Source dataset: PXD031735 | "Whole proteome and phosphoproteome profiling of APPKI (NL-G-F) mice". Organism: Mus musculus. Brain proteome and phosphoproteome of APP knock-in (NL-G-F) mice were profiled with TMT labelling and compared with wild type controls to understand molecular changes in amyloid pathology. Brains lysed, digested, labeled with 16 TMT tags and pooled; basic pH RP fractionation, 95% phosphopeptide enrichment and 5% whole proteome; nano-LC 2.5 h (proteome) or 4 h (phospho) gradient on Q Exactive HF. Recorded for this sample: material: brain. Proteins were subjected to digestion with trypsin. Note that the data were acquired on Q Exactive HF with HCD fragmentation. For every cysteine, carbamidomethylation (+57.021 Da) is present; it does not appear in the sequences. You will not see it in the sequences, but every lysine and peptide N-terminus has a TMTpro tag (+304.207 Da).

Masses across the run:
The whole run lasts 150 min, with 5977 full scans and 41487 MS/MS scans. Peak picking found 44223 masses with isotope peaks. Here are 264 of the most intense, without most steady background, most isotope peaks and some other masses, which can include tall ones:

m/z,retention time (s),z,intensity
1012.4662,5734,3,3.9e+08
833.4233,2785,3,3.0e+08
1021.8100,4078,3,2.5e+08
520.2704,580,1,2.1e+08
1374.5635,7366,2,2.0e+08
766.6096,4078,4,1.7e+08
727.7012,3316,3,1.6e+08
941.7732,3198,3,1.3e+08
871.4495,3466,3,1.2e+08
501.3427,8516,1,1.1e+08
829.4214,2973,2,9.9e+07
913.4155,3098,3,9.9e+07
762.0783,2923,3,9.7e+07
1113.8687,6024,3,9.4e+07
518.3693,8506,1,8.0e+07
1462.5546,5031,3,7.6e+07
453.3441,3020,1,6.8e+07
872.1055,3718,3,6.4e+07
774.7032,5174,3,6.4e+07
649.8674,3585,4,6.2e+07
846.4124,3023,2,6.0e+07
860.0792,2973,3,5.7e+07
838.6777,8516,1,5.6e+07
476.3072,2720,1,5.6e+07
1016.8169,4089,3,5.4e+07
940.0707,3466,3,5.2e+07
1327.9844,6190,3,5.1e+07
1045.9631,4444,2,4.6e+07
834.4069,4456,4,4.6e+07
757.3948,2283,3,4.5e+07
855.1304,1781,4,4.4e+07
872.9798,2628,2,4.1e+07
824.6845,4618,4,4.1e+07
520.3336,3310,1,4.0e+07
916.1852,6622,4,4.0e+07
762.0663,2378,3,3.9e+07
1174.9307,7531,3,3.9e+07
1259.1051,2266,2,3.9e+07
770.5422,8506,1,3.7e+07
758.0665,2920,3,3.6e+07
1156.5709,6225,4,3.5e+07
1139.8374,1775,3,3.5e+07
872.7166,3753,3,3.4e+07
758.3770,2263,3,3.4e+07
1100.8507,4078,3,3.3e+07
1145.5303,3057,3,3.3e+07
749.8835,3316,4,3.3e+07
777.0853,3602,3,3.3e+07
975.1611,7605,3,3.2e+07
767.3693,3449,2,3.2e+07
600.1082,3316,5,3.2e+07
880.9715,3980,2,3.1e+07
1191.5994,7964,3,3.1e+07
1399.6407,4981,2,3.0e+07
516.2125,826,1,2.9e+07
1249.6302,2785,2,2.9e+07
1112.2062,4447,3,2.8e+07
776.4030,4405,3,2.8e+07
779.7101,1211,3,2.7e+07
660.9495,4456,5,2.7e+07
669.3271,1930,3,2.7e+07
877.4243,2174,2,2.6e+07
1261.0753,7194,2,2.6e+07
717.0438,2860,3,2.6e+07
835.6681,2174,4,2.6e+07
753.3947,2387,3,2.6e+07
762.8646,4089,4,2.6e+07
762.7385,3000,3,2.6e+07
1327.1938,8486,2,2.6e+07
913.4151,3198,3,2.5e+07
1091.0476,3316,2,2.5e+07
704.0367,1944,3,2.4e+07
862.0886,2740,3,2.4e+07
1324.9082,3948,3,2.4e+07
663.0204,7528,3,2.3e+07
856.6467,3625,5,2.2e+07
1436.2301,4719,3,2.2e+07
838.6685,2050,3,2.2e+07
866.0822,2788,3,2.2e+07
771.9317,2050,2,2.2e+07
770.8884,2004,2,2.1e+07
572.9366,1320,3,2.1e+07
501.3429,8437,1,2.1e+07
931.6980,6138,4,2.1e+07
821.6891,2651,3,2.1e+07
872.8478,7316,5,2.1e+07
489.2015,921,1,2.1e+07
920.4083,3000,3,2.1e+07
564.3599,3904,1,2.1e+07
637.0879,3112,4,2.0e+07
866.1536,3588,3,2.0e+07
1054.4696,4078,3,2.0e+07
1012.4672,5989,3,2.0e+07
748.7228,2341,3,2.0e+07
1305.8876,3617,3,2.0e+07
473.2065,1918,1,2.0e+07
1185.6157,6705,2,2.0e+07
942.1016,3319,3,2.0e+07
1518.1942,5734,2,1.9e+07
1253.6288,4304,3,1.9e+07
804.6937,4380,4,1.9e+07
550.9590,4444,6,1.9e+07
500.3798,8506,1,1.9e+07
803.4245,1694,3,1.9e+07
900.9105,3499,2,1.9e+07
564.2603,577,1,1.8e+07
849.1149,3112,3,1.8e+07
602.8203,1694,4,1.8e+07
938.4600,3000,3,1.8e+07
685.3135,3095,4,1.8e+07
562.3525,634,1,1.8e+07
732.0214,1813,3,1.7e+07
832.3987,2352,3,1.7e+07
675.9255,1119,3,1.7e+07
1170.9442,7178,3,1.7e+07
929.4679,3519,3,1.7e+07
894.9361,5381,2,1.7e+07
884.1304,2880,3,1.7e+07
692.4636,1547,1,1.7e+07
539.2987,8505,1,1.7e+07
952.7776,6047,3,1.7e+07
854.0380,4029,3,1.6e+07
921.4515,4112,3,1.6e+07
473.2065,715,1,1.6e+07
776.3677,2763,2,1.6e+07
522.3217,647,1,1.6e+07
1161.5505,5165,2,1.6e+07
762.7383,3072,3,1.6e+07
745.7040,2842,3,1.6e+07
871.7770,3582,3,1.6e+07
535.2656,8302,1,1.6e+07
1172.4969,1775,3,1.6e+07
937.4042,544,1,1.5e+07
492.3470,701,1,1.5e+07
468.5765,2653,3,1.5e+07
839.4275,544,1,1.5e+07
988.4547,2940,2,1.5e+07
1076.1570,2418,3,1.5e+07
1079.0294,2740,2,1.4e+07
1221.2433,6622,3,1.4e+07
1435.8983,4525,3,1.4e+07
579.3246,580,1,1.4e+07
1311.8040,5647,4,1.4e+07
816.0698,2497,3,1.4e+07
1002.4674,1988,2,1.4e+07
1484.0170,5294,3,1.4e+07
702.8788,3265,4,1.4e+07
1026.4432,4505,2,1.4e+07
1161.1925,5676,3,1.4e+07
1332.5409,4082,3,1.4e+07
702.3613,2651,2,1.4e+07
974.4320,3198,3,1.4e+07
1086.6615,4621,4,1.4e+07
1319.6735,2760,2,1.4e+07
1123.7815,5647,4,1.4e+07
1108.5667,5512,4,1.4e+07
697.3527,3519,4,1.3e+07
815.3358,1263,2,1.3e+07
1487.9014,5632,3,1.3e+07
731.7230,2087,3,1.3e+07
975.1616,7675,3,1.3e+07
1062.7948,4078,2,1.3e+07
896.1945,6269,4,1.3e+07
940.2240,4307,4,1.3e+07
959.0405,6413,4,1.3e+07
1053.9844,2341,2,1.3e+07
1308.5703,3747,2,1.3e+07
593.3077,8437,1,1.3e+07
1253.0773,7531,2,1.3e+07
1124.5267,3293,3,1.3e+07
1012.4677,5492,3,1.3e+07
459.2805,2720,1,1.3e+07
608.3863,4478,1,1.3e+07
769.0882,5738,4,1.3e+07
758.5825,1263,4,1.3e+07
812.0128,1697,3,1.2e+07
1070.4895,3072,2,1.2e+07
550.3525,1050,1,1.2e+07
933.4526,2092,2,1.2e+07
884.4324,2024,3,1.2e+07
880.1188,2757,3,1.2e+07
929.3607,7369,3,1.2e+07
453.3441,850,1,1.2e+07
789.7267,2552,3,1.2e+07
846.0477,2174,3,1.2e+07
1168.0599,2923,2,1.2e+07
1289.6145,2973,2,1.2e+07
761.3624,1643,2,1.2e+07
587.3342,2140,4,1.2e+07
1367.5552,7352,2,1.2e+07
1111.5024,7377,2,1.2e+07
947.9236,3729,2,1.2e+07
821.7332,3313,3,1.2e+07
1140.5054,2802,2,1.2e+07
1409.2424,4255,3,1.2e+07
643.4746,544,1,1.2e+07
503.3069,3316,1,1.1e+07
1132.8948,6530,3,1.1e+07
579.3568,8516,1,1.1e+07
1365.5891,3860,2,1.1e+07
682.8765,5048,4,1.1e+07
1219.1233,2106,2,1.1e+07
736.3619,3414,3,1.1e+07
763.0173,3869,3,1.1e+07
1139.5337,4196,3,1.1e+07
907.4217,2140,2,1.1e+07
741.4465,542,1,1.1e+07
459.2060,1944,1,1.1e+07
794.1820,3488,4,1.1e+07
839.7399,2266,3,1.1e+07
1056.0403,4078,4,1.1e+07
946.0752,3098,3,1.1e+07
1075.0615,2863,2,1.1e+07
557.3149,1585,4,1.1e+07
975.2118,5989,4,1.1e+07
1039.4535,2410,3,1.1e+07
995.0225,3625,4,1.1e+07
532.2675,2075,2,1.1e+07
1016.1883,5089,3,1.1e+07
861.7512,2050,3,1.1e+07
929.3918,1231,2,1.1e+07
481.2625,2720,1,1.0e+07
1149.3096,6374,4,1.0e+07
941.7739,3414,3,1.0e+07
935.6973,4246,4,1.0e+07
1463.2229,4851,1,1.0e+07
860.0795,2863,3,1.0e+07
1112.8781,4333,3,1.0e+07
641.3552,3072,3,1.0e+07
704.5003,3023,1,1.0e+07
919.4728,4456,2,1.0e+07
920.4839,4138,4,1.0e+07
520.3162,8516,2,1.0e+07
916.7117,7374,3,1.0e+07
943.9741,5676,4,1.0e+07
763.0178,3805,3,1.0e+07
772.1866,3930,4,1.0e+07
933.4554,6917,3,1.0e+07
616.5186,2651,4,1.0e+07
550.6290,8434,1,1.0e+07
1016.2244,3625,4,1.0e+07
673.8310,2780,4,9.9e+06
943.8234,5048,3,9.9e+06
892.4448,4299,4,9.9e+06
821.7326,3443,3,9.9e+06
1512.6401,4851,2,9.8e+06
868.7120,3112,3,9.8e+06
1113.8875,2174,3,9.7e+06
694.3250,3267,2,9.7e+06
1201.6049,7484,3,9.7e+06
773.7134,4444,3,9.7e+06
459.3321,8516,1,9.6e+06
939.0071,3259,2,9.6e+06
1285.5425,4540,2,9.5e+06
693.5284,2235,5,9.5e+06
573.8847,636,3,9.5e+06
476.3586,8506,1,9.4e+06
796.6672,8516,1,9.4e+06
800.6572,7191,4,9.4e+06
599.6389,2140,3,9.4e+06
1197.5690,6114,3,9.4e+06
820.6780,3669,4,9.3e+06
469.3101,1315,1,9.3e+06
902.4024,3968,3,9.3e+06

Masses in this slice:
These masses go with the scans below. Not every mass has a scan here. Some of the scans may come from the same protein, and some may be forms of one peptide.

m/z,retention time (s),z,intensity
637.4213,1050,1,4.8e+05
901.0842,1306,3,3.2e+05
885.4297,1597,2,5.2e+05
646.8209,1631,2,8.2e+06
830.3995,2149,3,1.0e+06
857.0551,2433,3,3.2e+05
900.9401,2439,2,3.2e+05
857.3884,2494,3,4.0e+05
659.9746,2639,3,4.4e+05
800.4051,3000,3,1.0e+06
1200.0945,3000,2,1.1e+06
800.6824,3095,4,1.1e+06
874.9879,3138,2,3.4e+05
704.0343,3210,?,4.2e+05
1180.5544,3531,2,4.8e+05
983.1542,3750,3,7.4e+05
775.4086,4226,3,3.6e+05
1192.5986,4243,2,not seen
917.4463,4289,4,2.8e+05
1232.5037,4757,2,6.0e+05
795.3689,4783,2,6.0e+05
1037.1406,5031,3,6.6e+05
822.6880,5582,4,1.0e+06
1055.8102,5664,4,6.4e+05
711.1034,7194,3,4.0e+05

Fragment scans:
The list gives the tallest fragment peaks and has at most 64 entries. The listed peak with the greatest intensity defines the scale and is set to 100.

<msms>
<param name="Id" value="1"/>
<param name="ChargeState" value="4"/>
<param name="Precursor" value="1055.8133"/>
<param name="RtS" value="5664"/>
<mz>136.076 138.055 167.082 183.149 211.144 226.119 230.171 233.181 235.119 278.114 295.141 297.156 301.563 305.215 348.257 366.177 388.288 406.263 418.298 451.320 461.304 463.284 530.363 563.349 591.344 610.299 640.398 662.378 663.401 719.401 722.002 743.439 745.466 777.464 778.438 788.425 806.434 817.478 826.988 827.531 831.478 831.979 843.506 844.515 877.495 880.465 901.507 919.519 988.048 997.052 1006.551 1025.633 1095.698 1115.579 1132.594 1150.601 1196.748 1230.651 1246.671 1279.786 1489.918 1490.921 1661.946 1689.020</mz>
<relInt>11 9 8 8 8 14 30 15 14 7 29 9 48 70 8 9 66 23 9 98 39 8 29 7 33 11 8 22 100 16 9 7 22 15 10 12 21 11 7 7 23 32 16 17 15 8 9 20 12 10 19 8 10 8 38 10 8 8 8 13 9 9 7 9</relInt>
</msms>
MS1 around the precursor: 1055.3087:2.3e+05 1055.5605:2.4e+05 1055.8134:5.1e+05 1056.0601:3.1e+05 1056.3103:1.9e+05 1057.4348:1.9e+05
Shortlist:
1. TGQAGSLSGS[Phospho]PKPFSPQAPT[Phospho]PIM[Oxidation]TKPDK at M+2 | moderate, 70%
2. TGQAGSLSGS[Phospho]PKPFS[Phospho]PQAPTPIM[Oxidation]TKPDK at M+2 | very weak, 20%
Source protein: Protein kinase C binding protein 1 (Zmynd8, Q80Y82)
Identified fragments for the first candidate: 663.401 (y3), 451.320 (y1), 305.215 (intact tag), 1132.594 (b10-H3PO4), 591.344 (b3), 831.979 (b12-H3PO4++ isotope), 530.363 (PK internal), 406.263 (b1), 831.478 (b12-H3PO4++), 662.378 (b4), 745.466 (y8-CH4SO++), 806.434 (b6), 919.519 (b7), 1006.551 (b8), 719.401 (b5), 777.464 (y8++), 226.119 (PQ internal), 1279.786 (y6-CH4SO), 788.425 (b6-H2O), 997.052 (b15-H3PO4++), 1095.698 (y4), 778.438 (a6), 297.156 (PQA internal), 1490.921 (y8-CH4SO isotope), 1489.918 (y8-CH4SO), 901.507 (b7-H2O), 880.465 (b12++), 1196.748 (y5), 183.149 (PI-CO internal), 463.284 (b2), 211.144 (PI internal), 563.349 (a3), 1661.946 (b12-H3PO4)

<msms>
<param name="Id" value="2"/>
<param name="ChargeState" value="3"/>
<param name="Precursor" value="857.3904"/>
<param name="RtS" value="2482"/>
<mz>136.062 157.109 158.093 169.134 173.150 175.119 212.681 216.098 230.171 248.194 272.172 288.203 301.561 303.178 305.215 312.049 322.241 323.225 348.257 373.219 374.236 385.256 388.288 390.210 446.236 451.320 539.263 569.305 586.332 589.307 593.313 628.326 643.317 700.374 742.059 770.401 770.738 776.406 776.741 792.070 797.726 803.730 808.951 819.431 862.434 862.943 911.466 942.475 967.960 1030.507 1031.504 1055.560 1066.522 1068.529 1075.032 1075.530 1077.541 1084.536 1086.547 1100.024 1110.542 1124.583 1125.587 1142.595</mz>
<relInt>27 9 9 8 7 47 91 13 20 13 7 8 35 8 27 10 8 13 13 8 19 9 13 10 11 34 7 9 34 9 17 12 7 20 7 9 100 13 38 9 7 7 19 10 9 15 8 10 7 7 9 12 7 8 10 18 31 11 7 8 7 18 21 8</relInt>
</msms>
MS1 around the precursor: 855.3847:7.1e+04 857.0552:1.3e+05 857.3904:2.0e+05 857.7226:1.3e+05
Shortlist:
1. S[Phospho]M[Oxidation]ESLRQDS[Phospho]LNQNPVSQR at M+1 | weak, 60%
2. S[Phospho]M[Oxidation]ES[Phospho]LRQDSLNQNPVSQR at M+1 | very weak, 30%
Source protein: Glutamate receptor ionotropic, NMDA 2A (Grin2a, P35436)
Identified fragments for the first candidate: 175.119 (y1), 586.332 (y5), 305.215 (intact tag), 1125.587 (y10-H3PO4 isotope), 700.374 (y6), 1124.583 (y10-H3PO4), 1055.560 (y9), 390.210 (y3), 942.475 (y8), 158.093 (y1-NH3), 157.109 (y1-H2O), 569.305 (y5-NH3), 303.178 (y2)

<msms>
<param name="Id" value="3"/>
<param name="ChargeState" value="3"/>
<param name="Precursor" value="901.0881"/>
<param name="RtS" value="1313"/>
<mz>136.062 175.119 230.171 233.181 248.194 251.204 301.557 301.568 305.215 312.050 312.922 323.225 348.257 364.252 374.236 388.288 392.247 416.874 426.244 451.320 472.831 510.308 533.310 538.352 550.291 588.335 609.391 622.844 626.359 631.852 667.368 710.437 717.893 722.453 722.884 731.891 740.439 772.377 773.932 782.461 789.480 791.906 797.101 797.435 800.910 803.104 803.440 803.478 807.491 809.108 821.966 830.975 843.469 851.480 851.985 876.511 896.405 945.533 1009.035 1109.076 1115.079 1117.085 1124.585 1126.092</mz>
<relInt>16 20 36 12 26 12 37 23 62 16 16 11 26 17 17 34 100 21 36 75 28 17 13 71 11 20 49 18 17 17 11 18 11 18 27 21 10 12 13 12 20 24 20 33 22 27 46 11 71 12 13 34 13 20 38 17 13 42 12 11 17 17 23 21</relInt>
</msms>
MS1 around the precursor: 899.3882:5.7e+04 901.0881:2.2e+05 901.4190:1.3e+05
Shortlist:
1. SPHRS[Phospho]PVQSAES[Phospho]S[Phospho]PTASK | strong, 90%
Source protein: Testis-expressed protein 2 (Tex2, Q6ZPJ0)
Identified fragments: 392.247 (b1), 451.320 (y1), 538.352 (y2), 807.491 (y5), 305.215 (intact tag), 609.391 (y3), 426.244 (b5-H3PO4++), 731.891 (b11-H3PO4++), 588.335 (b8-H3PO4++), 789.480 (y5-H2O), 851.480 (b5-H3PO4), 710.437 (y4), 626.359 (b3), 631.852 (b9-H3PO4++), 364.252 (a1), 876.511 (y6-H3PO4), 782.461 (b4), 667.368 (b10-H3PO4++)

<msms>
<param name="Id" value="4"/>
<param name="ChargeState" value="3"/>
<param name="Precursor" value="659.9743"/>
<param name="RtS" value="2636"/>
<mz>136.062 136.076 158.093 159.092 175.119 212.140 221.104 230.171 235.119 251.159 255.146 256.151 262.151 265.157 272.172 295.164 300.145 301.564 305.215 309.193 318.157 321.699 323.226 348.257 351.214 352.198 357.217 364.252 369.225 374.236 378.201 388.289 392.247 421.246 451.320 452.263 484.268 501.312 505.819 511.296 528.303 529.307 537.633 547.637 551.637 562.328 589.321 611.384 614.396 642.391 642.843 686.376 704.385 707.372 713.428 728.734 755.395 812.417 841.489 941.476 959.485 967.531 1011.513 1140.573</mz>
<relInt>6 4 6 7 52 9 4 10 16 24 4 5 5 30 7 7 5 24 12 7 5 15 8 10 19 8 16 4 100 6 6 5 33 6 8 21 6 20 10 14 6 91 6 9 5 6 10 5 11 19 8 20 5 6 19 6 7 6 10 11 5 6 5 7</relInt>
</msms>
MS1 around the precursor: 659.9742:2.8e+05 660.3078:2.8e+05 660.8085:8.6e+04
Shortlist:
1. SHIAQWS[Phospho]PHT[Phospho]PPR | very strong, 99%
Source protein: Interleukin-6 receptor subunit beta (Il6st, Q00560)
Identified fragments: 369.225 (y3), 529.307 (b2), 175.119 (y1), 392.247 (b1), 265.157 (b2++), 452.263 (y4-H3PO4), 686.376 (y6-H3PO4), 501.312 (a2), 713.428 (b4), 351.214 (y3-H2O), 642.391 (b3), 235.119 (PH internal), 357.217 (b4++), 321.699 (b3++), 511.296 (b2-H2O), 305.215 (intact tag), 614.396 (a3), 841.489 (b5), 589.321 (y5-H3PO4), 352.198 (y3-NH3), 295.164 (y5-H3PO4++), 159.092 (immonium W), 272.172 (y2), 158.093 (y1-NH3), 421.246 (b5++), 256.151 (b2-H2O++), 255.146 (y2-NH3), 364.252 (a1)

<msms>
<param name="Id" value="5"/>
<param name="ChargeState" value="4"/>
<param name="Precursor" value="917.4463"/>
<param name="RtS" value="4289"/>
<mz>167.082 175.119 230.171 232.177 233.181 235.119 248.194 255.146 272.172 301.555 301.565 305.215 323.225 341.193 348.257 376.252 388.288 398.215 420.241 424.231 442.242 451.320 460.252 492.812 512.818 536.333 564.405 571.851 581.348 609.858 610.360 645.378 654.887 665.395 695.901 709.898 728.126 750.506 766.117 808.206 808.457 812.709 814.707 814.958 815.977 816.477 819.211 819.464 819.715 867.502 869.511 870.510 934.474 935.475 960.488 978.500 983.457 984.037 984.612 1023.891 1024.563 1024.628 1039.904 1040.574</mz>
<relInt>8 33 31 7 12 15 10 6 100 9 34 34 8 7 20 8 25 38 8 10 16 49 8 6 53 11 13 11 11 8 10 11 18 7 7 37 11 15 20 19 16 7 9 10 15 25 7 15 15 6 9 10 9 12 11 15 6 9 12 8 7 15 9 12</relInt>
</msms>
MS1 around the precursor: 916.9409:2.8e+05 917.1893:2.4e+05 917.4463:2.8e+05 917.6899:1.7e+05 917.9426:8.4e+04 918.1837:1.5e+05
Shortlist:
1. QKHS[Phospho]APS[Phospho]PPVS[Phospho]VGS[Phospho]EEHPHSVLK | moderate, 80%
Source protein: Purine-rich element-binding protein gamma (Purg, Q8R4E6), if the peptide is right
Identified fragments: 451.320 (y1), 305.215 (intact tag), 750.506 (y4), 564.405 (y2), 984.612 (y6), 571.851 (b5-H3PO4++), 536.333 (b4-H3PO4++), 492.812 (y6++)

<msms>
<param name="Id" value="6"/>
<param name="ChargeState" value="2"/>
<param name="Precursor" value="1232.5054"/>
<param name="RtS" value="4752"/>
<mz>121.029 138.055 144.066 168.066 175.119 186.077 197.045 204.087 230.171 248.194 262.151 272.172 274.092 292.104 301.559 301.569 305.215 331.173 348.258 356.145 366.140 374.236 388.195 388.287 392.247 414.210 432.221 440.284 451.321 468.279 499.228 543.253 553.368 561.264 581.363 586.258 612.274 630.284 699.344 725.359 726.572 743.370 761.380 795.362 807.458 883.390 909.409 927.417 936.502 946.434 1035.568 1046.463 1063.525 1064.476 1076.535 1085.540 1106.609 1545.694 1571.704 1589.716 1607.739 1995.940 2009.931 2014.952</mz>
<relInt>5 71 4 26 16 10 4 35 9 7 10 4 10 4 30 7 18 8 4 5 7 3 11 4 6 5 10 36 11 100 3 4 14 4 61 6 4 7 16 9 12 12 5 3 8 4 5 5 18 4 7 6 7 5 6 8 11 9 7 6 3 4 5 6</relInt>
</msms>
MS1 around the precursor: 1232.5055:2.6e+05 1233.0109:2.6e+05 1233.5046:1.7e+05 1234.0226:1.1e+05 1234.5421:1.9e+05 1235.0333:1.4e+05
Shortlist:
1. YLPEEVAHS[Phospho]DIS[Phospho]ETS[Phospho]SR | moderate, 80%
2. YLPEEVAHS[Phospho]DIS[Phospho]ETSS[Phospho]R | very weak, 10%
3. YLPEEVAHS[Phospho]DIS[Phospho]ET[Phospho]SSR | very weak, 5%
Source protein: Glutamate receptor ionotropic, NMDA 2A (Grin2a, P35436)
Identified fragments for the first candidate: 468.279 (b1), 581.363 (b2), 440.284 (a1), 305.215 (intact tag), 936.502 (b5), 175.119 (y1), 553.368 (a2), 1106.609 (b7), 262.151 (y2), 432.221 (y4-H3PO4), 331.173 (y3-H3PO4), 807.458 (b4), 1035.568 (b6), 356.145 (PEE internal), 561.264 (y5-H3PO4)

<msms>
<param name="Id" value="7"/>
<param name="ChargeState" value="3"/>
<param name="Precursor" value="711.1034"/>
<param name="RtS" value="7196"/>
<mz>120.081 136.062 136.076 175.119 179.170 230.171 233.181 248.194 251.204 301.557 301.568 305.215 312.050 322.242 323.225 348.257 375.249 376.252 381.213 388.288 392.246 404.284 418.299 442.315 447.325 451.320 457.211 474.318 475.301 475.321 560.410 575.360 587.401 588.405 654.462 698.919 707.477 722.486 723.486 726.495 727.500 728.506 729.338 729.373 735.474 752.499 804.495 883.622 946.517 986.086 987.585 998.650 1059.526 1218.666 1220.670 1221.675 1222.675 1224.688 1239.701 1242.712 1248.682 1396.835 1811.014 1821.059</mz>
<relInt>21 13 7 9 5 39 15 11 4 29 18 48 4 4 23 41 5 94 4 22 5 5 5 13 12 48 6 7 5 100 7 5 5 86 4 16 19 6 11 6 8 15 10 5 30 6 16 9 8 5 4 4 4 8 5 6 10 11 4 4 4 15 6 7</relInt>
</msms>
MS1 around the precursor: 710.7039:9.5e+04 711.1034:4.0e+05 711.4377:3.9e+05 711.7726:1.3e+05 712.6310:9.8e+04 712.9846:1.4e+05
Shortlist:
1. ETRIISEDKK | strong, 90%
Source protein: RNA polymerase I subunit H, antisense (Polr1has, A0A1B0GRK2)
Identified fragments: 451.320 (y1), 305.215 (intact tag), 804.495 (b4), 442.315 (y2++), 883.622 (y2), 1248.682 (b8), 998.650 (y3), 987.585 (b6-NH3)

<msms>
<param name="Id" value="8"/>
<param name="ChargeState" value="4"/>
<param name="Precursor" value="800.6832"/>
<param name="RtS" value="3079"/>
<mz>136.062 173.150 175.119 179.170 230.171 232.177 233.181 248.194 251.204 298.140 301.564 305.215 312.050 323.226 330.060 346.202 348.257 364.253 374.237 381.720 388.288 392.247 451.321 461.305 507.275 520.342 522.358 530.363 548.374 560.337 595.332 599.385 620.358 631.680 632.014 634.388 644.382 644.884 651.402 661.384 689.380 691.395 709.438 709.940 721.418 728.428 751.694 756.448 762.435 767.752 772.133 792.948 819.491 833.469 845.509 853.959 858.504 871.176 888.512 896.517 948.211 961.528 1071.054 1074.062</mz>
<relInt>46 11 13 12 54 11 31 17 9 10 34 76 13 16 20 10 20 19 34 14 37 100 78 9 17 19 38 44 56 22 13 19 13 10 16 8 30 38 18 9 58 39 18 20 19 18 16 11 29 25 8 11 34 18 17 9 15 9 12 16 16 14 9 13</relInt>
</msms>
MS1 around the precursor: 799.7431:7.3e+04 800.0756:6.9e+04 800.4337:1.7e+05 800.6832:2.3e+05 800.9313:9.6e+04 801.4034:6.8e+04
Shortlist:
1. SDIAAAQQSGMSLSN[Deamidated]SKVMMTK at M+1 | weak, 55%
2. SDIAAAQQSGMSLSNSKVMMTK at M+2 | very weak, 20%
3. SDIAAAQQ[Deamidated]SGMSLSNSKVMMTK at M+1 | very weak, 15%
Source protein: Septin 8 (Septin8, B1AQZ0)
Identified fragments for the first candidate: 392.247 (b1), 451.321 (y1), 305.215 (intact tag), 691.395 (b4), 762.435 (b5), 364.253 (a1), 833.469 (b6), 507.275 (b2), 961.528 (b7), 620.358 (b3)

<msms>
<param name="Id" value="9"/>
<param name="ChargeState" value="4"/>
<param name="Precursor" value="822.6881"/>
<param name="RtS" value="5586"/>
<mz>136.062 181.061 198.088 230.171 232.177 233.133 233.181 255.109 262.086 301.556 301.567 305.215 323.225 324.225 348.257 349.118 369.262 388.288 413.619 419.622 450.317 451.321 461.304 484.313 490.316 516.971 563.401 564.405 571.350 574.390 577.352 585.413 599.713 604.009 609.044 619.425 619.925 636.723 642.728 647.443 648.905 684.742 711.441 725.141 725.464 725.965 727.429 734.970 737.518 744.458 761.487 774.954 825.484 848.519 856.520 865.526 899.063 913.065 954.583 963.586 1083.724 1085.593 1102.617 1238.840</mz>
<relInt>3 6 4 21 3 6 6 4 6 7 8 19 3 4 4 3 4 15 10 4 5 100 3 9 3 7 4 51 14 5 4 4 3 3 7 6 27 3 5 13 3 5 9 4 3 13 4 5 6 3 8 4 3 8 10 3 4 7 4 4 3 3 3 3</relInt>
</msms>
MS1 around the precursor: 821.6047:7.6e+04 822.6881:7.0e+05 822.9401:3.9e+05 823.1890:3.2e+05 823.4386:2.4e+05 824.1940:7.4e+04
Shortlist:
1. KKS[Phospho]PDFNLTGSQS[Phospho]NM[Oxidation]LK | weak, 55%
2. KKS[Phospho]PDFNLTGS[Phospho]QSNM[Oxidation]LK | weak, 40%
Source protein: Glutamate receptor ionotropic, NMDA 2A (Grin2a, P35436)
Identified fragments for the first candidate: 451.321 (y1), 564.405 (y2), 619.925 (b3-H3PO4++), 305.215 (intact tag), 647.443 (y3-CH4SO), 725.965 (b5-H3PO4++), 856.520 (b7-H3PO4++), 711.441 (y3), 761.487 (y4-CH4SO), 913.065 (b8-H3PO4++), 516.971 (b5+++), 262.086 (NM[Oxidation] internal), 737.518 (b1), 963.586 (b9-H3PO4++), 774.954 (b5++), 369.262 (b1++), 585.413 (b2++), 604.009 (b7+++), 1238.840 (b3-H3PO4), 825.484 (y4)

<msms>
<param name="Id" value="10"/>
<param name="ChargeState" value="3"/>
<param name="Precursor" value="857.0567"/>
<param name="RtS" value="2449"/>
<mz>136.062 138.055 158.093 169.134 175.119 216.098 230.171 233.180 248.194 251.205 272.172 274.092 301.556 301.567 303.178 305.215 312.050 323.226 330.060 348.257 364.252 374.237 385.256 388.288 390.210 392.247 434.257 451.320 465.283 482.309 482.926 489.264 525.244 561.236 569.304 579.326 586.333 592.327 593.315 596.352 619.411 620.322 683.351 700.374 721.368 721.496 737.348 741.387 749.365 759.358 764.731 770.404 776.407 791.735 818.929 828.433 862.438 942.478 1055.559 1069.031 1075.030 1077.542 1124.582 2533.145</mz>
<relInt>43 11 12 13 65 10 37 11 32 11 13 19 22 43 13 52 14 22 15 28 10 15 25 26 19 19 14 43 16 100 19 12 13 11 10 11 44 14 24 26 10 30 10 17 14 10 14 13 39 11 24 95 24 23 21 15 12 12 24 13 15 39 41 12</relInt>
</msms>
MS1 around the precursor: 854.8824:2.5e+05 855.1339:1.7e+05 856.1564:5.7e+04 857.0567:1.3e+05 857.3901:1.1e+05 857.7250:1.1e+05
Shortlist:
1. SM[Oxidation]ES[Phospho]LRQDS[Phospho]LNQNPVSQR | weak, 60%
2. S[Phospho]M[Oxidation]ESLRQDS[Phospho]LNQNPVSQR | very weak, 35%
Source protein: Glutamate receptor ionotropic, NMDA 2A (Grin2a, P35436)
Identified fragments for the first candidate: 175.119 (y1), 305.215 (intact tag), 586.333 (y5), 1124.582 (y10-H3PO4), 1055.559 (y9), 818.929 (y14-H3PO4++), 392.247 (b1), 390.210 (y3), 700.374 (y6), 828.433 (y7), 737.348 (b4-H3PO4), 303.178 (y2), 942.478 (y8), 158.093 (y1-NH3), 364.252 (a1), 569.304 (y5-NH3), 683.351 (y6-NH3)

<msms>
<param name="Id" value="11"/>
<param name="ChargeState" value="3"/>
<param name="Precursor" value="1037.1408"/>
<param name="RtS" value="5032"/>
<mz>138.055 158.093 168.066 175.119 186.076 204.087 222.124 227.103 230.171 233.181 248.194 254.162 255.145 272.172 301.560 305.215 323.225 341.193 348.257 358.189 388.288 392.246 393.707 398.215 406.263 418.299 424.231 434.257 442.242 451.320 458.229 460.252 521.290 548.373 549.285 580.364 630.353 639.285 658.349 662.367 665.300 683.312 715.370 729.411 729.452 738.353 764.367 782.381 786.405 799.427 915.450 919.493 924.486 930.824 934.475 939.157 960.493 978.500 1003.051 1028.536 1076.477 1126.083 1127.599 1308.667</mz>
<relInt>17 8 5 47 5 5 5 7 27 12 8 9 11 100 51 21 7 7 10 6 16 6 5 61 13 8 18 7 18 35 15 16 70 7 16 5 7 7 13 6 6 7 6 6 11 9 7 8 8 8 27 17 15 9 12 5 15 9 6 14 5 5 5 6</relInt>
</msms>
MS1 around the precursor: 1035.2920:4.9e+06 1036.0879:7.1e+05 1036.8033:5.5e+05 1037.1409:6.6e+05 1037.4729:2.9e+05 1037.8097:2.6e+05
Shortlist: not identified

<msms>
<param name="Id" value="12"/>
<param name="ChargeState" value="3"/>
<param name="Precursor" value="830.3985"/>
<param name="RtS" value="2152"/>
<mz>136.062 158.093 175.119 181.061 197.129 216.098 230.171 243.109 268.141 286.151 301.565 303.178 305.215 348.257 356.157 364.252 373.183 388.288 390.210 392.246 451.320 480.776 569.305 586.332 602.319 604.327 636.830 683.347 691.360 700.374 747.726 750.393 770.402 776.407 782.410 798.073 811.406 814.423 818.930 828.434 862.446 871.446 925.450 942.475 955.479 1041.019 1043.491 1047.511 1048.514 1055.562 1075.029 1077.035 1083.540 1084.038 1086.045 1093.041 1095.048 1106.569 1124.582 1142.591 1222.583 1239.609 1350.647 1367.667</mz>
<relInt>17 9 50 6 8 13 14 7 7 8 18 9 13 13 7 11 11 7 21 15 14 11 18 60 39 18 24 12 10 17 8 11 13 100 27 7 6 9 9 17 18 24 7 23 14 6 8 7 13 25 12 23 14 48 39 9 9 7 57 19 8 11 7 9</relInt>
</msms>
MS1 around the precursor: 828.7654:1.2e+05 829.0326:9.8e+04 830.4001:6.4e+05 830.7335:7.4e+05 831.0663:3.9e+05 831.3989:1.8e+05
Shortlist:
1. SM[Oxidation]ESLRQDS[Phospho]LNQNPVSQR | moderate, 70%
2. SM[Oxidation]ES[Phospho]LRQDSLNQNPVSQR | very weak, 20%
Source protein: Glutamate receptor ionotropic, NMDA 2A (Grin2a, P35436)
Identified fragments for the first candidate: 586.332 (y5), 1124.582 (y10-H3PO4), 175.119 (y1), 1055.562 (y9), 942.475 (y8), 390.210 (y3), 569.305 (y5-NH3), 862.446 (y15-H3PO4++), 604.327 (b3-CH4SO), 828.434 (y7), 700.374 (y6), 392.246 (b1), 305.215 (intact tag), 683.347 (y6-NH3), 1239.609 (y11-H3PO4), 373.183 (y3-NH3), 364.252 (a1), 691.360 (b4-CH4SO), 303.178 (y2), 1367.667 (y12-H3PO4), 818.930 (y14-H3PO4++), 158.093 (y1-NH3), 286.151 (y2-NH3), 925.450 (y8-NH3), 811.406 (y7-NH3)

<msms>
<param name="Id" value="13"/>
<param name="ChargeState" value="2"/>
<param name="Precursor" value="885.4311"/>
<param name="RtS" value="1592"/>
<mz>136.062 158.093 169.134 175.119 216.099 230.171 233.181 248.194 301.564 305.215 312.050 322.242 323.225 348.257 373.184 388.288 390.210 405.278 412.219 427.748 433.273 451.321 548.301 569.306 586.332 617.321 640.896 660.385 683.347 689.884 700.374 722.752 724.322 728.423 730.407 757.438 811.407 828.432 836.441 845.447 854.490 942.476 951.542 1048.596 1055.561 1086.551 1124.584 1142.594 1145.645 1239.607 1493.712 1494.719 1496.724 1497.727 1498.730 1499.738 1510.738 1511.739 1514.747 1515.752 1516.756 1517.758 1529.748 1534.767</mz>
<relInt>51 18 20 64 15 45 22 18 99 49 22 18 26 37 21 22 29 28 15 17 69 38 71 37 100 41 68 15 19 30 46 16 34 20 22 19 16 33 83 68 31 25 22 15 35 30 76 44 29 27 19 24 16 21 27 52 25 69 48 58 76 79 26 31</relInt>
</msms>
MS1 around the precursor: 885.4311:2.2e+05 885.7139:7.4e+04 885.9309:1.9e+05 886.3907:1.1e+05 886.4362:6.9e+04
Shortlist:
1. QDS[Phospho]LNQNPVSQR | very strong, 99%
Source protein: Glutamate receptor ionotropic, NMDA 2A (Grin2a, P35436)
Identified fragments: 586.332 (y5), 836.441 (prec-H3PO4++), 1124.584 (y10-H3PO4), 548.301 (b2), 433.273 (b1), 175.119 (y1), 305.215 (intact tag), 700.374 (y6), 617.321 (b3-H3PO4), 569.306 (y5-NH3), 1055.561 (y9), 828.432 (y7), 1086.551 (b7-H3PO4), 390.210 (y3), 405.278 (a1), 1239.607 (y11-H3PO4), 942.476 (y8), 730.407 (b4-H3PO4), 373.184 (y3-NH3), 683.347 (y6-NH3), 158.093 (y1-NH3), 811.407 (y7-NH3), 412.219 (PVSQ internal)

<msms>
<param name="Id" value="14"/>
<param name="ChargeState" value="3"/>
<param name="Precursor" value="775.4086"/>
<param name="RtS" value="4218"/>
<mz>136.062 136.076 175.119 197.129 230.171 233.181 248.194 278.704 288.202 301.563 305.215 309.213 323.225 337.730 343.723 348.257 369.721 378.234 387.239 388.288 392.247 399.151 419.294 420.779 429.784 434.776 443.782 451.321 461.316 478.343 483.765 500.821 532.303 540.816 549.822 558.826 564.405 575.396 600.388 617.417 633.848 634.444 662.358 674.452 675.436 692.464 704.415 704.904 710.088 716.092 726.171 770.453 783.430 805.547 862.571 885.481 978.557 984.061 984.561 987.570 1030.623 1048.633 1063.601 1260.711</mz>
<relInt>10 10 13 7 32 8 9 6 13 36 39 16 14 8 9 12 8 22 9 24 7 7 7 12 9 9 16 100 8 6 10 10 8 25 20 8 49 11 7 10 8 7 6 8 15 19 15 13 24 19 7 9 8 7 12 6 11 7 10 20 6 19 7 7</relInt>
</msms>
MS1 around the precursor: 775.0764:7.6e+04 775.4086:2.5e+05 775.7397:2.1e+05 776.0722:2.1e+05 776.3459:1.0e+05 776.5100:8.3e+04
Shortlist:
1. RRS[Phospho]S[Phospho]LPN[Deamidated]GEGLQLK | strong, 90%
Source protein: Protein phosphatase 1H (Ppm1h, Q3UYC0)
Identified fragments: 451.321 (y1), 564.405 (y2), 305.215 (intact tag), 692.464 (y3), 1048.633 (y7), 309.213 (b2++), 675.436 (y3-NH3), 862.571 (y5), 617.417 (b2), 483.765 (b5-H3PO4++), 343.723 (b3-H3PO4++), 674.452 (y3-H2O), 461.316 (b1), 805.547 (y4), 1260.711 (y9), 399.151 (PN[Deamidated]GE internal), 600.388 (b2-NH3), 1030.623 (y7-H2O)

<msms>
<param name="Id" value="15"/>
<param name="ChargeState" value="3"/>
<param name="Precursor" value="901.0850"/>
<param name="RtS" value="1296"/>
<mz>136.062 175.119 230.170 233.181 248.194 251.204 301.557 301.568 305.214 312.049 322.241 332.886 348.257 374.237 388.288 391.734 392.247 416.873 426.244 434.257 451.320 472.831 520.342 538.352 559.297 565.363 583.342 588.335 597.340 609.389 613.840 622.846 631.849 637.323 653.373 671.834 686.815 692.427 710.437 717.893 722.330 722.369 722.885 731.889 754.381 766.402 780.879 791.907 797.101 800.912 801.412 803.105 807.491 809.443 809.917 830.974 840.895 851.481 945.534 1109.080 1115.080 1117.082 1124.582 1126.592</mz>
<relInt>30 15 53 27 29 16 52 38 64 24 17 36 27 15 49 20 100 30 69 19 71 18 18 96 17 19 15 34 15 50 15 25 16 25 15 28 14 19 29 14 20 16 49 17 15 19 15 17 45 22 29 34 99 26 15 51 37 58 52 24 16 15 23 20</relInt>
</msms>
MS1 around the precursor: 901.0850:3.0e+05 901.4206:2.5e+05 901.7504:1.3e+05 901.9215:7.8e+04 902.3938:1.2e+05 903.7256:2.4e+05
The same precursor as scan 3 and at about the same time. Shared peaks include scan 3's b1, y1, y2, y3, y4 and y5.
Shortlist:
1. SPHRS[Phospho]PVQSAES[Phospho]S[Phospho]PTASK | very strong, 98%
Source protein: Testis-expressed protein 2 (Tex2, Q6ZPJ0)
Identified fragments: 392.247 (b1), 807.491 (y5), 538.352 (y2), 451.320 (y1), 426.244 (b5-H3PO4++), 305.214 (intact tag), 851.481 (b5-H3PO4), 609.389 (y3), 588.335 (b8-H3PO4++), 710.437 (y4), 671.834 (b9-H2O++), 637.323 (b8++), 391.734 (b4++), 692.427 (y4-H2O), 520.342 (y2-H2O), 731.889 (b11-H3PO4++), 631.849 (b9-H3PO4++), 780.879 (b11++)

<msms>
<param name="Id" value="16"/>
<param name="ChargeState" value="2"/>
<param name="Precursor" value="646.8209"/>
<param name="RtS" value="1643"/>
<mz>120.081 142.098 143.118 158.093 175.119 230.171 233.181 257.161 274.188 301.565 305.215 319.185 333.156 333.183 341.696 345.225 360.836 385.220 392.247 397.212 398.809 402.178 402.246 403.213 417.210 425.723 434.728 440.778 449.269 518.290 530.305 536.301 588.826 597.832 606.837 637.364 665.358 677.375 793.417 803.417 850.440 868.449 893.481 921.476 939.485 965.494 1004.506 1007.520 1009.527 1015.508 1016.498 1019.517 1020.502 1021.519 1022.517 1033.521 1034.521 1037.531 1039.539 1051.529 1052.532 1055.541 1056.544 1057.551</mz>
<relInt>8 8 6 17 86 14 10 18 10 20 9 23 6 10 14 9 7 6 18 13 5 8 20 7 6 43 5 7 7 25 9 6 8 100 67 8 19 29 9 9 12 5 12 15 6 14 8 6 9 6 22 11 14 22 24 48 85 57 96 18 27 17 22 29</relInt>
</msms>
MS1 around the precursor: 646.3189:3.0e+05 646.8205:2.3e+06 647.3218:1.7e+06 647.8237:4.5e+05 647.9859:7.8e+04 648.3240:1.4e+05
Shortlist:
1. SGS[Phospho]FQGAVR | very strong, 99%
Source protein: Calcium-transporting ATPase (Atp2b3, A2ALL9)
Identified fragments: 597.832 (prec-H3PO4++), 175.119 (y1), 677.375 (y6), 518.290 (b3-H3PO4), 402.246 (y4), 665.358 (b4-H3PO4), 257.161 (y2-NH3), 392.247 (b1), 158.093 (y1-NH3), 921.476 (b7-H3PO4), 850.440 (b6-H3PO4), 274.188 (y2), 803.417 (y8-H3PO4), 530.305 (y5), 793.417 (b5-H3PO4), 305.215 (intact tag), 345.225 (y3), 120.081 (immonium F), 449.269 (b2), 385.220 (y4-NH3), 333.156 (FQG internal)

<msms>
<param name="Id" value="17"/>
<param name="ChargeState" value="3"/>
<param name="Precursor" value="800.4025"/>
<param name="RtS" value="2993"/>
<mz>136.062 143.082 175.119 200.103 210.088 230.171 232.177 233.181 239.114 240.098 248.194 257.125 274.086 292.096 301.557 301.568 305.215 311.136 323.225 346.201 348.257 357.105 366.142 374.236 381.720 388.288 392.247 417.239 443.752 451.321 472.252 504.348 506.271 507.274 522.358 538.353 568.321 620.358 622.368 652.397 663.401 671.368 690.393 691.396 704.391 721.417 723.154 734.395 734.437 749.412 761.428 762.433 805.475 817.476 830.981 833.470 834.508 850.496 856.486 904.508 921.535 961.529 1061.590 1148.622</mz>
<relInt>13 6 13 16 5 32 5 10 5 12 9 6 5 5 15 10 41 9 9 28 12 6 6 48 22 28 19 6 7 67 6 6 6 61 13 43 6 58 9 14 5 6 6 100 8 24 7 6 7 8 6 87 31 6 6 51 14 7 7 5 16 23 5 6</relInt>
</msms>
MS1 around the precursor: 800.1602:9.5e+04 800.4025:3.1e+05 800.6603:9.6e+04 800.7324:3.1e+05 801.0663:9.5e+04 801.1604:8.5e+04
Shortlist:
1. SDIAAAQQSGM[Oxidation]SLS[Phospho]NSK | very strong, 98%
Source protein: Septin 8 (Septin8, B1AQZ0)
Identified fragments: 691.396 (b4), 762.433 (b5), 451.321 (y1), 507.274 (b2), 620.358 (b3), 833.470 (b6), 538.353 (y2), 305.215 (intact tag), 805.475 (a6), 721.417 (y4-H3PO4), 961.529 (b7), 392.247 (b1), 921.535 (y6-H3PO4), 200.103 (AQ internal), 652.397 (y3), 834.508 (y5-H3PO4), 734.437 (a5), 257.125 (QQ internal), 143.082 (AA internal), 292.096 (SGM[Oxidation] internal), 274.086 (SGM[Oxidation]-H2O internal), 663.401 (a4)

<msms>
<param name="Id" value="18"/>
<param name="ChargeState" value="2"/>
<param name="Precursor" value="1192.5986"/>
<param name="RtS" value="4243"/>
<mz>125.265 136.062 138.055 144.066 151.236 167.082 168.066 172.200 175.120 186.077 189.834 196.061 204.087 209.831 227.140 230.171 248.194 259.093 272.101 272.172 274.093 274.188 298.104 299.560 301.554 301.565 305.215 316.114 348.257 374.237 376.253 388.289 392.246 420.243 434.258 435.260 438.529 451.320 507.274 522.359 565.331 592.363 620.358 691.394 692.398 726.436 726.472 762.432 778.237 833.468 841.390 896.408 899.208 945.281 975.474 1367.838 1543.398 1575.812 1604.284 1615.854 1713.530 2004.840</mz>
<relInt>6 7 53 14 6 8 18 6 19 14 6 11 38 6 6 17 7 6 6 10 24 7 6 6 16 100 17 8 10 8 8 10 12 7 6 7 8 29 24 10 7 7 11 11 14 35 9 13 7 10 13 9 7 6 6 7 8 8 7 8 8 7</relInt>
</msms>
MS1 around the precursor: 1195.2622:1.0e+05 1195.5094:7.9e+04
Shortlist:
1. SDIAAAQQSGMSLSNS[Phospho]K at M+1 | very weak, 30%
2. SDIAAAQQS[Phospho]GMSLSNSK at M+1 | very weak, 25%
3. SDIAAAQQSGMSLS[Phospho]NSK at M+1 | very weak, 20%
4. SDIAAAQQSGMS[Phospho]LSNSK at M+1 | very weak, 15%
Source protein: Septin 8 (Septin8, B1AQZ0)
Identified fragments for the first candidate: 451.320 (y1), 507.274 (b2), 305.215 (intact tag), 692.398 (b4 isotope), 762.432 (b5), 392.246 (b1), 620.358 (b3), 691.394 (b4), 833.468 (b6), 592.363 (a3)

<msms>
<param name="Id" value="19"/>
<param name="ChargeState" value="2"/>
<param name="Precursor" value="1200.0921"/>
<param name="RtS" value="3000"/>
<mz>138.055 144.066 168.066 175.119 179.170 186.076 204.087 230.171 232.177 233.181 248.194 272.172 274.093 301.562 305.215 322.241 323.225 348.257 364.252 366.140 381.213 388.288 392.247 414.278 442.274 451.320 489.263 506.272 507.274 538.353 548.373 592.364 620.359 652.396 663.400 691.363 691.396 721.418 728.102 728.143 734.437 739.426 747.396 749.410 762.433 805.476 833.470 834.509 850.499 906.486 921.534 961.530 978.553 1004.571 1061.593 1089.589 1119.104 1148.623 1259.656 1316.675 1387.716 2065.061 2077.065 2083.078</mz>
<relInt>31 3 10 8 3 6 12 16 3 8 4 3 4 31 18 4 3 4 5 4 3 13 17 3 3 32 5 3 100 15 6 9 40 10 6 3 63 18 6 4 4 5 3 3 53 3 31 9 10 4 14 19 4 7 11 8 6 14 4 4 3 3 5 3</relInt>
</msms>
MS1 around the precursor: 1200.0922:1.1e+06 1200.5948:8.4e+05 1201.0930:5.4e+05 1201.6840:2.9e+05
The same neutral mass as scan 17, in a different charge state and at about the same time. Shared peaks include scan 17's b3, b4, b5, b6, b7, y1, y2 and y3.
Shortlist:
1. SDIAAAQQSGM[Oxidation]SLS[Phospho]NSK | moderate, 65%
2. SDIAAAQQSGM[Oxidation]S[Phospho]LSNSK | very weak, 30%
Source protein: Septin 8 (Septin8, B1AQZ0)
Identified fragments for the first candidate: 507.274 (b2), 691.396 (b4), 762.433 (b5), 620.359 (b3), 451.320 (y1), 833.470 (b6), 961.530 (b7), 721.418 (y4-H3PO4), 305.215 (intact tag), 392.247 (b1), 538.353 (y2), 921.534 (y6-H3PO4), 1061.593 (a8), 652.396 (y3), 592.364 (a3), 834.509 (y5-H3PO4), 1089.589 (b8), 663.400 (a4), 364.252 (a1), 489.263 (b2-H2O), 1316.675 (b11-CH4SO), 734.437 (a5), 805.476 (a6)

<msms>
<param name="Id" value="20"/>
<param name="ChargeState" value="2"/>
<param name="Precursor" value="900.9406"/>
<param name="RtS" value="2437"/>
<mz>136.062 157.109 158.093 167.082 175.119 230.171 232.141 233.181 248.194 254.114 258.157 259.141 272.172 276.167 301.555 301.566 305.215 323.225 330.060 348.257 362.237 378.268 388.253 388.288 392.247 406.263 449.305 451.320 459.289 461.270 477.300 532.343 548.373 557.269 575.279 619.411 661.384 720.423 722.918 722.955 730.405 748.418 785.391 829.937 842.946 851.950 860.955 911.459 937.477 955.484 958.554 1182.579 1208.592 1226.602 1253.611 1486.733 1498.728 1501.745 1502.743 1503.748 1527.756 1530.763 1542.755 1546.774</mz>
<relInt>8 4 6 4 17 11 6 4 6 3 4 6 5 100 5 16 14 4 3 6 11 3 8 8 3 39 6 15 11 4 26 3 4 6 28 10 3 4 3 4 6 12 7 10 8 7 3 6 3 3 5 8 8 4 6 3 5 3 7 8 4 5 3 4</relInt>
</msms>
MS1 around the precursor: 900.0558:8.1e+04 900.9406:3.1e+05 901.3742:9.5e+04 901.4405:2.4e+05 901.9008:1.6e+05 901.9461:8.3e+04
Shortlist:
1. TAPSSPLTS[Phospho]PSDTR | strong, 90%
2. TAPSSPLT[Phospho]SPSDTR | very weak, 5%
Source protein: Testis-expressed protein 2 (Tex2, Q6ZPJ0)
Identified fragments for the first candidate: 276.167 (y2), 406.263 (b1), 575.279 (y5), 477.300 (b2), 175.119 (y1), 305.215 (intact tag), 748.418 (b5), 459.289 (b2-H2O), 1208.592 (b9-H2O), 851.950 (prec-H3PO4++), 730.405 (b5-H2O), 449.305 (a2), 158.093 (y1-NH3), 259.141 (y2-NH3), 557.269 (y5-H2O), 958.554 (b7), 720.423 (a5), 1226.602 (b9), 258.157 (y2-H2O), 157.109 (y1-H2O), 661.384 (b4), 378.268 (a1), 955.484 (y9-H3PO4)

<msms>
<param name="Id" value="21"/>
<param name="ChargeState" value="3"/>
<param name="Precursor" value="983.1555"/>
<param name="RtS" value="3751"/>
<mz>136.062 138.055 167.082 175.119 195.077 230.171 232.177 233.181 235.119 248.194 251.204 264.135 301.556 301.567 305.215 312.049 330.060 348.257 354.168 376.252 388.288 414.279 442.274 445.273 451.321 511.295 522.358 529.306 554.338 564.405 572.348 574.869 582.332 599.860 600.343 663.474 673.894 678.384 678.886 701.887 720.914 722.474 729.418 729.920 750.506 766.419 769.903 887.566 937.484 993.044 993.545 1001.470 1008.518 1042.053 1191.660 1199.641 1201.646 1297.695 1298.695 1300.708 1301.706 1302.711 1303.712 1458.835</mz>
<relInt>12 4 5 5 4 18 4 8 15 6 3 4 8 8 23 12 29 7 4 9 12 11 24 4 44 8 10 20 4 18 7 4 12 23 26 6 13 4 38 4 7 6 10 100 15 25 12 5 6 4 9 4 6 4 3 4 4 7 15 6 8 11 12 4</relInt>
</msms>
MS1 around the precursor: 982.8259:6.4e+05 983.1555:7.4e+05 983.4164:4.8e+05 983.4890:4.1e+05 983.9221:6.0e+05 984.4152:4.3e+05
Shortlist:
1. HSAPS[Phospho]PPVSVGS[Phospho]EEHPHSVLK at M+1 | moderate, 75%
2. HSAPS[Phospho]PPVS[Phospho]VGSEEHPHSVLK at M+1 | very weak, 20%
Source protein: Purine-rich element-binding protein gamma (Purg, Q8R4E6)
Identified fragments for the first candidate: 451.321 (y1), 600.343 (b3), 766.419 (b5-H3PO4), 442.274 (b1), 305.215 (intact tag), 529.306 (b2), 564.405 (y2), 750.506 (y4), 582.332 (b3-H2O), 1303.712 (b11-H3PO4 isotope), 1302.711 (b11-H3PO4), 414.279 (a1), 993.545 (y16-H3PO4++ isotope), 511.295 (b2-H2O), 572.348 (a3), 663.474 (y3), 887.566 (y5), 993.044 (y16-H3PO4++)

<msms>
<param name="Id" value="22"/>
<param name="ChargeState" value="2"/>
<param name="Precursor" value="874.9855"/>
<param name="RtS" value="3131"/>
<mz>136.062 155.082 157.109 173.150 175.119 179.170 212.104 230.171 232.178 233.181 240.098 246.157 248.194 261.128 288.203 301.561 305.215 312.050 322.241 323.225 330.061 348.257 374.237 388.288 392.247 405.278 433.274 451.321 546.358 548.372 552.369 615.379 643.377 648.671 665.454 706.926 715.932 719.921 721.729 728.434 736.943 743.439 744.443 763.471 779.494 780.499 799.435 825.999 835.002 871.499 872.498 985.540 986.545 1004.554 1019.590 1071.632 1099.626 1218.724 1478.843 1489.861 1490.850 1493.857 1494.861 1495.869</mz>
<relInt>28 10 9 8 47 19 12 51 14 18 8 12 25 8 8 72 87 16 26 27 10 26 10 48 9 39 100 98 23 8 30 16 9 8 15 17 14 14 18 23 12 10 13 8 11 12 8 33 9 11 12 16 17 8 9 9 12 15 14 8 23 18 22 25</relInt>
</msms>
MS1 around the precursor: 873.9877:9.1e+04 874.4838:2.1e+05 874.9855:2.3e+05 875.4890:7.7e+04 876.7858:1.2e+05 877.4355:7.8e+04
Shortlist:
1. QLS[Phospho]QQNLTK at M+1 | very strong, 99%
Source protein: Adenomatous polyposis coli protein (Apc, Q61315)
Identified fragments: 433.274 (b1), 451.321 (y1), 305.215 (intact tag), 405.278 (a1), 552.369 (y2), 546.358 (b2), 986.545 (b6-H3PO4 isotope), 615.379 (b3-H3PO4), 985.540 (b6-H3PO4), 665.454 (y3), 744.443 (b4-H3PO4 isotope), 872.498 (b5-H3PO4 isotope), 780.499 (y4 isotope), 779.494 (y4), 871.499 (b5-H3PO4), 743.439 (b4-H3PO4)

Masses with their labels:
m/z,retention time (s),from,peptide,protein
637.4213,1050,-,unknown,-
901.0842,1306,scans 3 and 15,SPHRS[Phospho]PVQSAES[Phospho]S[Phospho]PTASK,Tex2
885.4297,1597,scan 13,QDS[Phospho]LNQNPVSQR,Grin2a
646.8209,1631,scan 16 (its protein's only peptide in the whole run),SGS[Phospho]FQGAVR,Atp2b3 (rests on one peptide)
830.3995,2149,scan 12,SM[Oxidation]ESLRQDS[Phospho]LNQNPVSQR (site uncertain),Grin2a
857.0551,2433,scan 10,SM[Oxidation]ES[Phospho]LRQDS[Phospho]LNQNPVSQR (site uncertain),Grin2a
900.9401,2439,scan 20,TAPSSPLTS[Phospho]PSDTR (site uncertain),Tex2
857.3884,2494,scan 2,S[Phospho]M[Oxidation]ESLRQDS[Phospho]LNQNPVSQR at M+1 (site uncertain),Grin2a
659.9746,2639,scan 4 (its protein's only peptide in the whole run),SHIAQWS[Phospho]PHT[Phospho]PPR,Il6st (rests on one peptide)
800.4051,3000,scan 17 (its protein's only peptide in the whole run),SDIAAAQQSGM[Oxidation]SLS[Phospho]NSK,Septin8 (rests on one peptide)
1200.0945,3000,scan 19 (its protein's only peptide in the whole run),SDIAAAQQSGM[Oxidation]SLS[Phospho]NSK (site uncertain),Septin8 (rests on one peptide)
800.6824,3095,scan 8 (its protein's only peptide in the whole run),SDIAAAQQSGMSLSN[Deamidated]SKVMMTK at M+1 (uncertain),Septin8 (rests on one peptide)
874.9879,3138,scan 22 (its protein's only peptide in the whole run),QLS[Phospho]QQNLTK at M+1,Apc (rests on one peptide)
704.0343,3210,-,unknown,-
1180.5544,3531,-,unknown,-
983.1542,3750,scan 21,HSAPS[Phospho]PPVSVGS[Phospho]EEHPHSVLK at M+1 (site uncertain),Purg
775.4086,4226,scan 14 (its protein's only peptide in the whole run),RRS[Phospho]S[Phospho]LPN[Deamidated]GEGLQLK,Ppm1h (rests on one peptide)
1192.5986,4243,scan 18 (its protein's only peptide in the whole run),SDIAAAQQSGMSLSNS[Phospho]K at M+1 (site uncertain),Septin8 (rests on one peptide)
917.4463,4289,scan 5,QKHS[Phospho]APS[Phospho]PPVS[Phospho]VGS[Phospho]EEHPHSVLK (uncertain),"Purg, if the peptide is right"
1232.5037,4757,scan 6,YLPEEVAHS[Phospho]DIS[Phospho]ETS[Phospho]SR (site uncertain),Grin2a
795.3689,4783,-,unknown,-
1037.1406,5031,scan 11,unknown,-
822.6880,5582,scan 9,KKS[Phospho]PDFNLTGSQS[Phospho]NM[Oxidation]LK (site uncertain),Grin2a
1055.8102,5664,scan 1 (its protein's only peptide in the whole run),TGQAGSLSGS[Phospho]PKPFSPQAPT[Phospho]PIM[Oxidation]TKPDK at M+2 (site uncertain),Zmynd8 (rests on one peptide)
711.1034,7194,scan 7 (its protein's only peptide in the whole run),ETRIISEDKK,Polr1has (rests on one peptide)

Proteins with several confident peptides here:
- Scans 2, 6, 9, 10, 12 and 13: 4 peptides of Glutamate receptor ionotropic, NMDA 2A (Grin2a, P35436). These scans cover residues 880-896, 1017-1034 and 1051-1067 of its 1464 residues.
- Scans 3, 15 and 20: 2 peptides of Testis-expressed protein 2 (Tex2, Q6ZPJ0). These scans cover residues 261-274 and 791-808 of its 1128 residues.
- Scans 8, 17, 18 and 19: 2 peptides of Septin 8 (Septin8, B1AQZ0). These scans cover residues 431-452 of its 484 residues.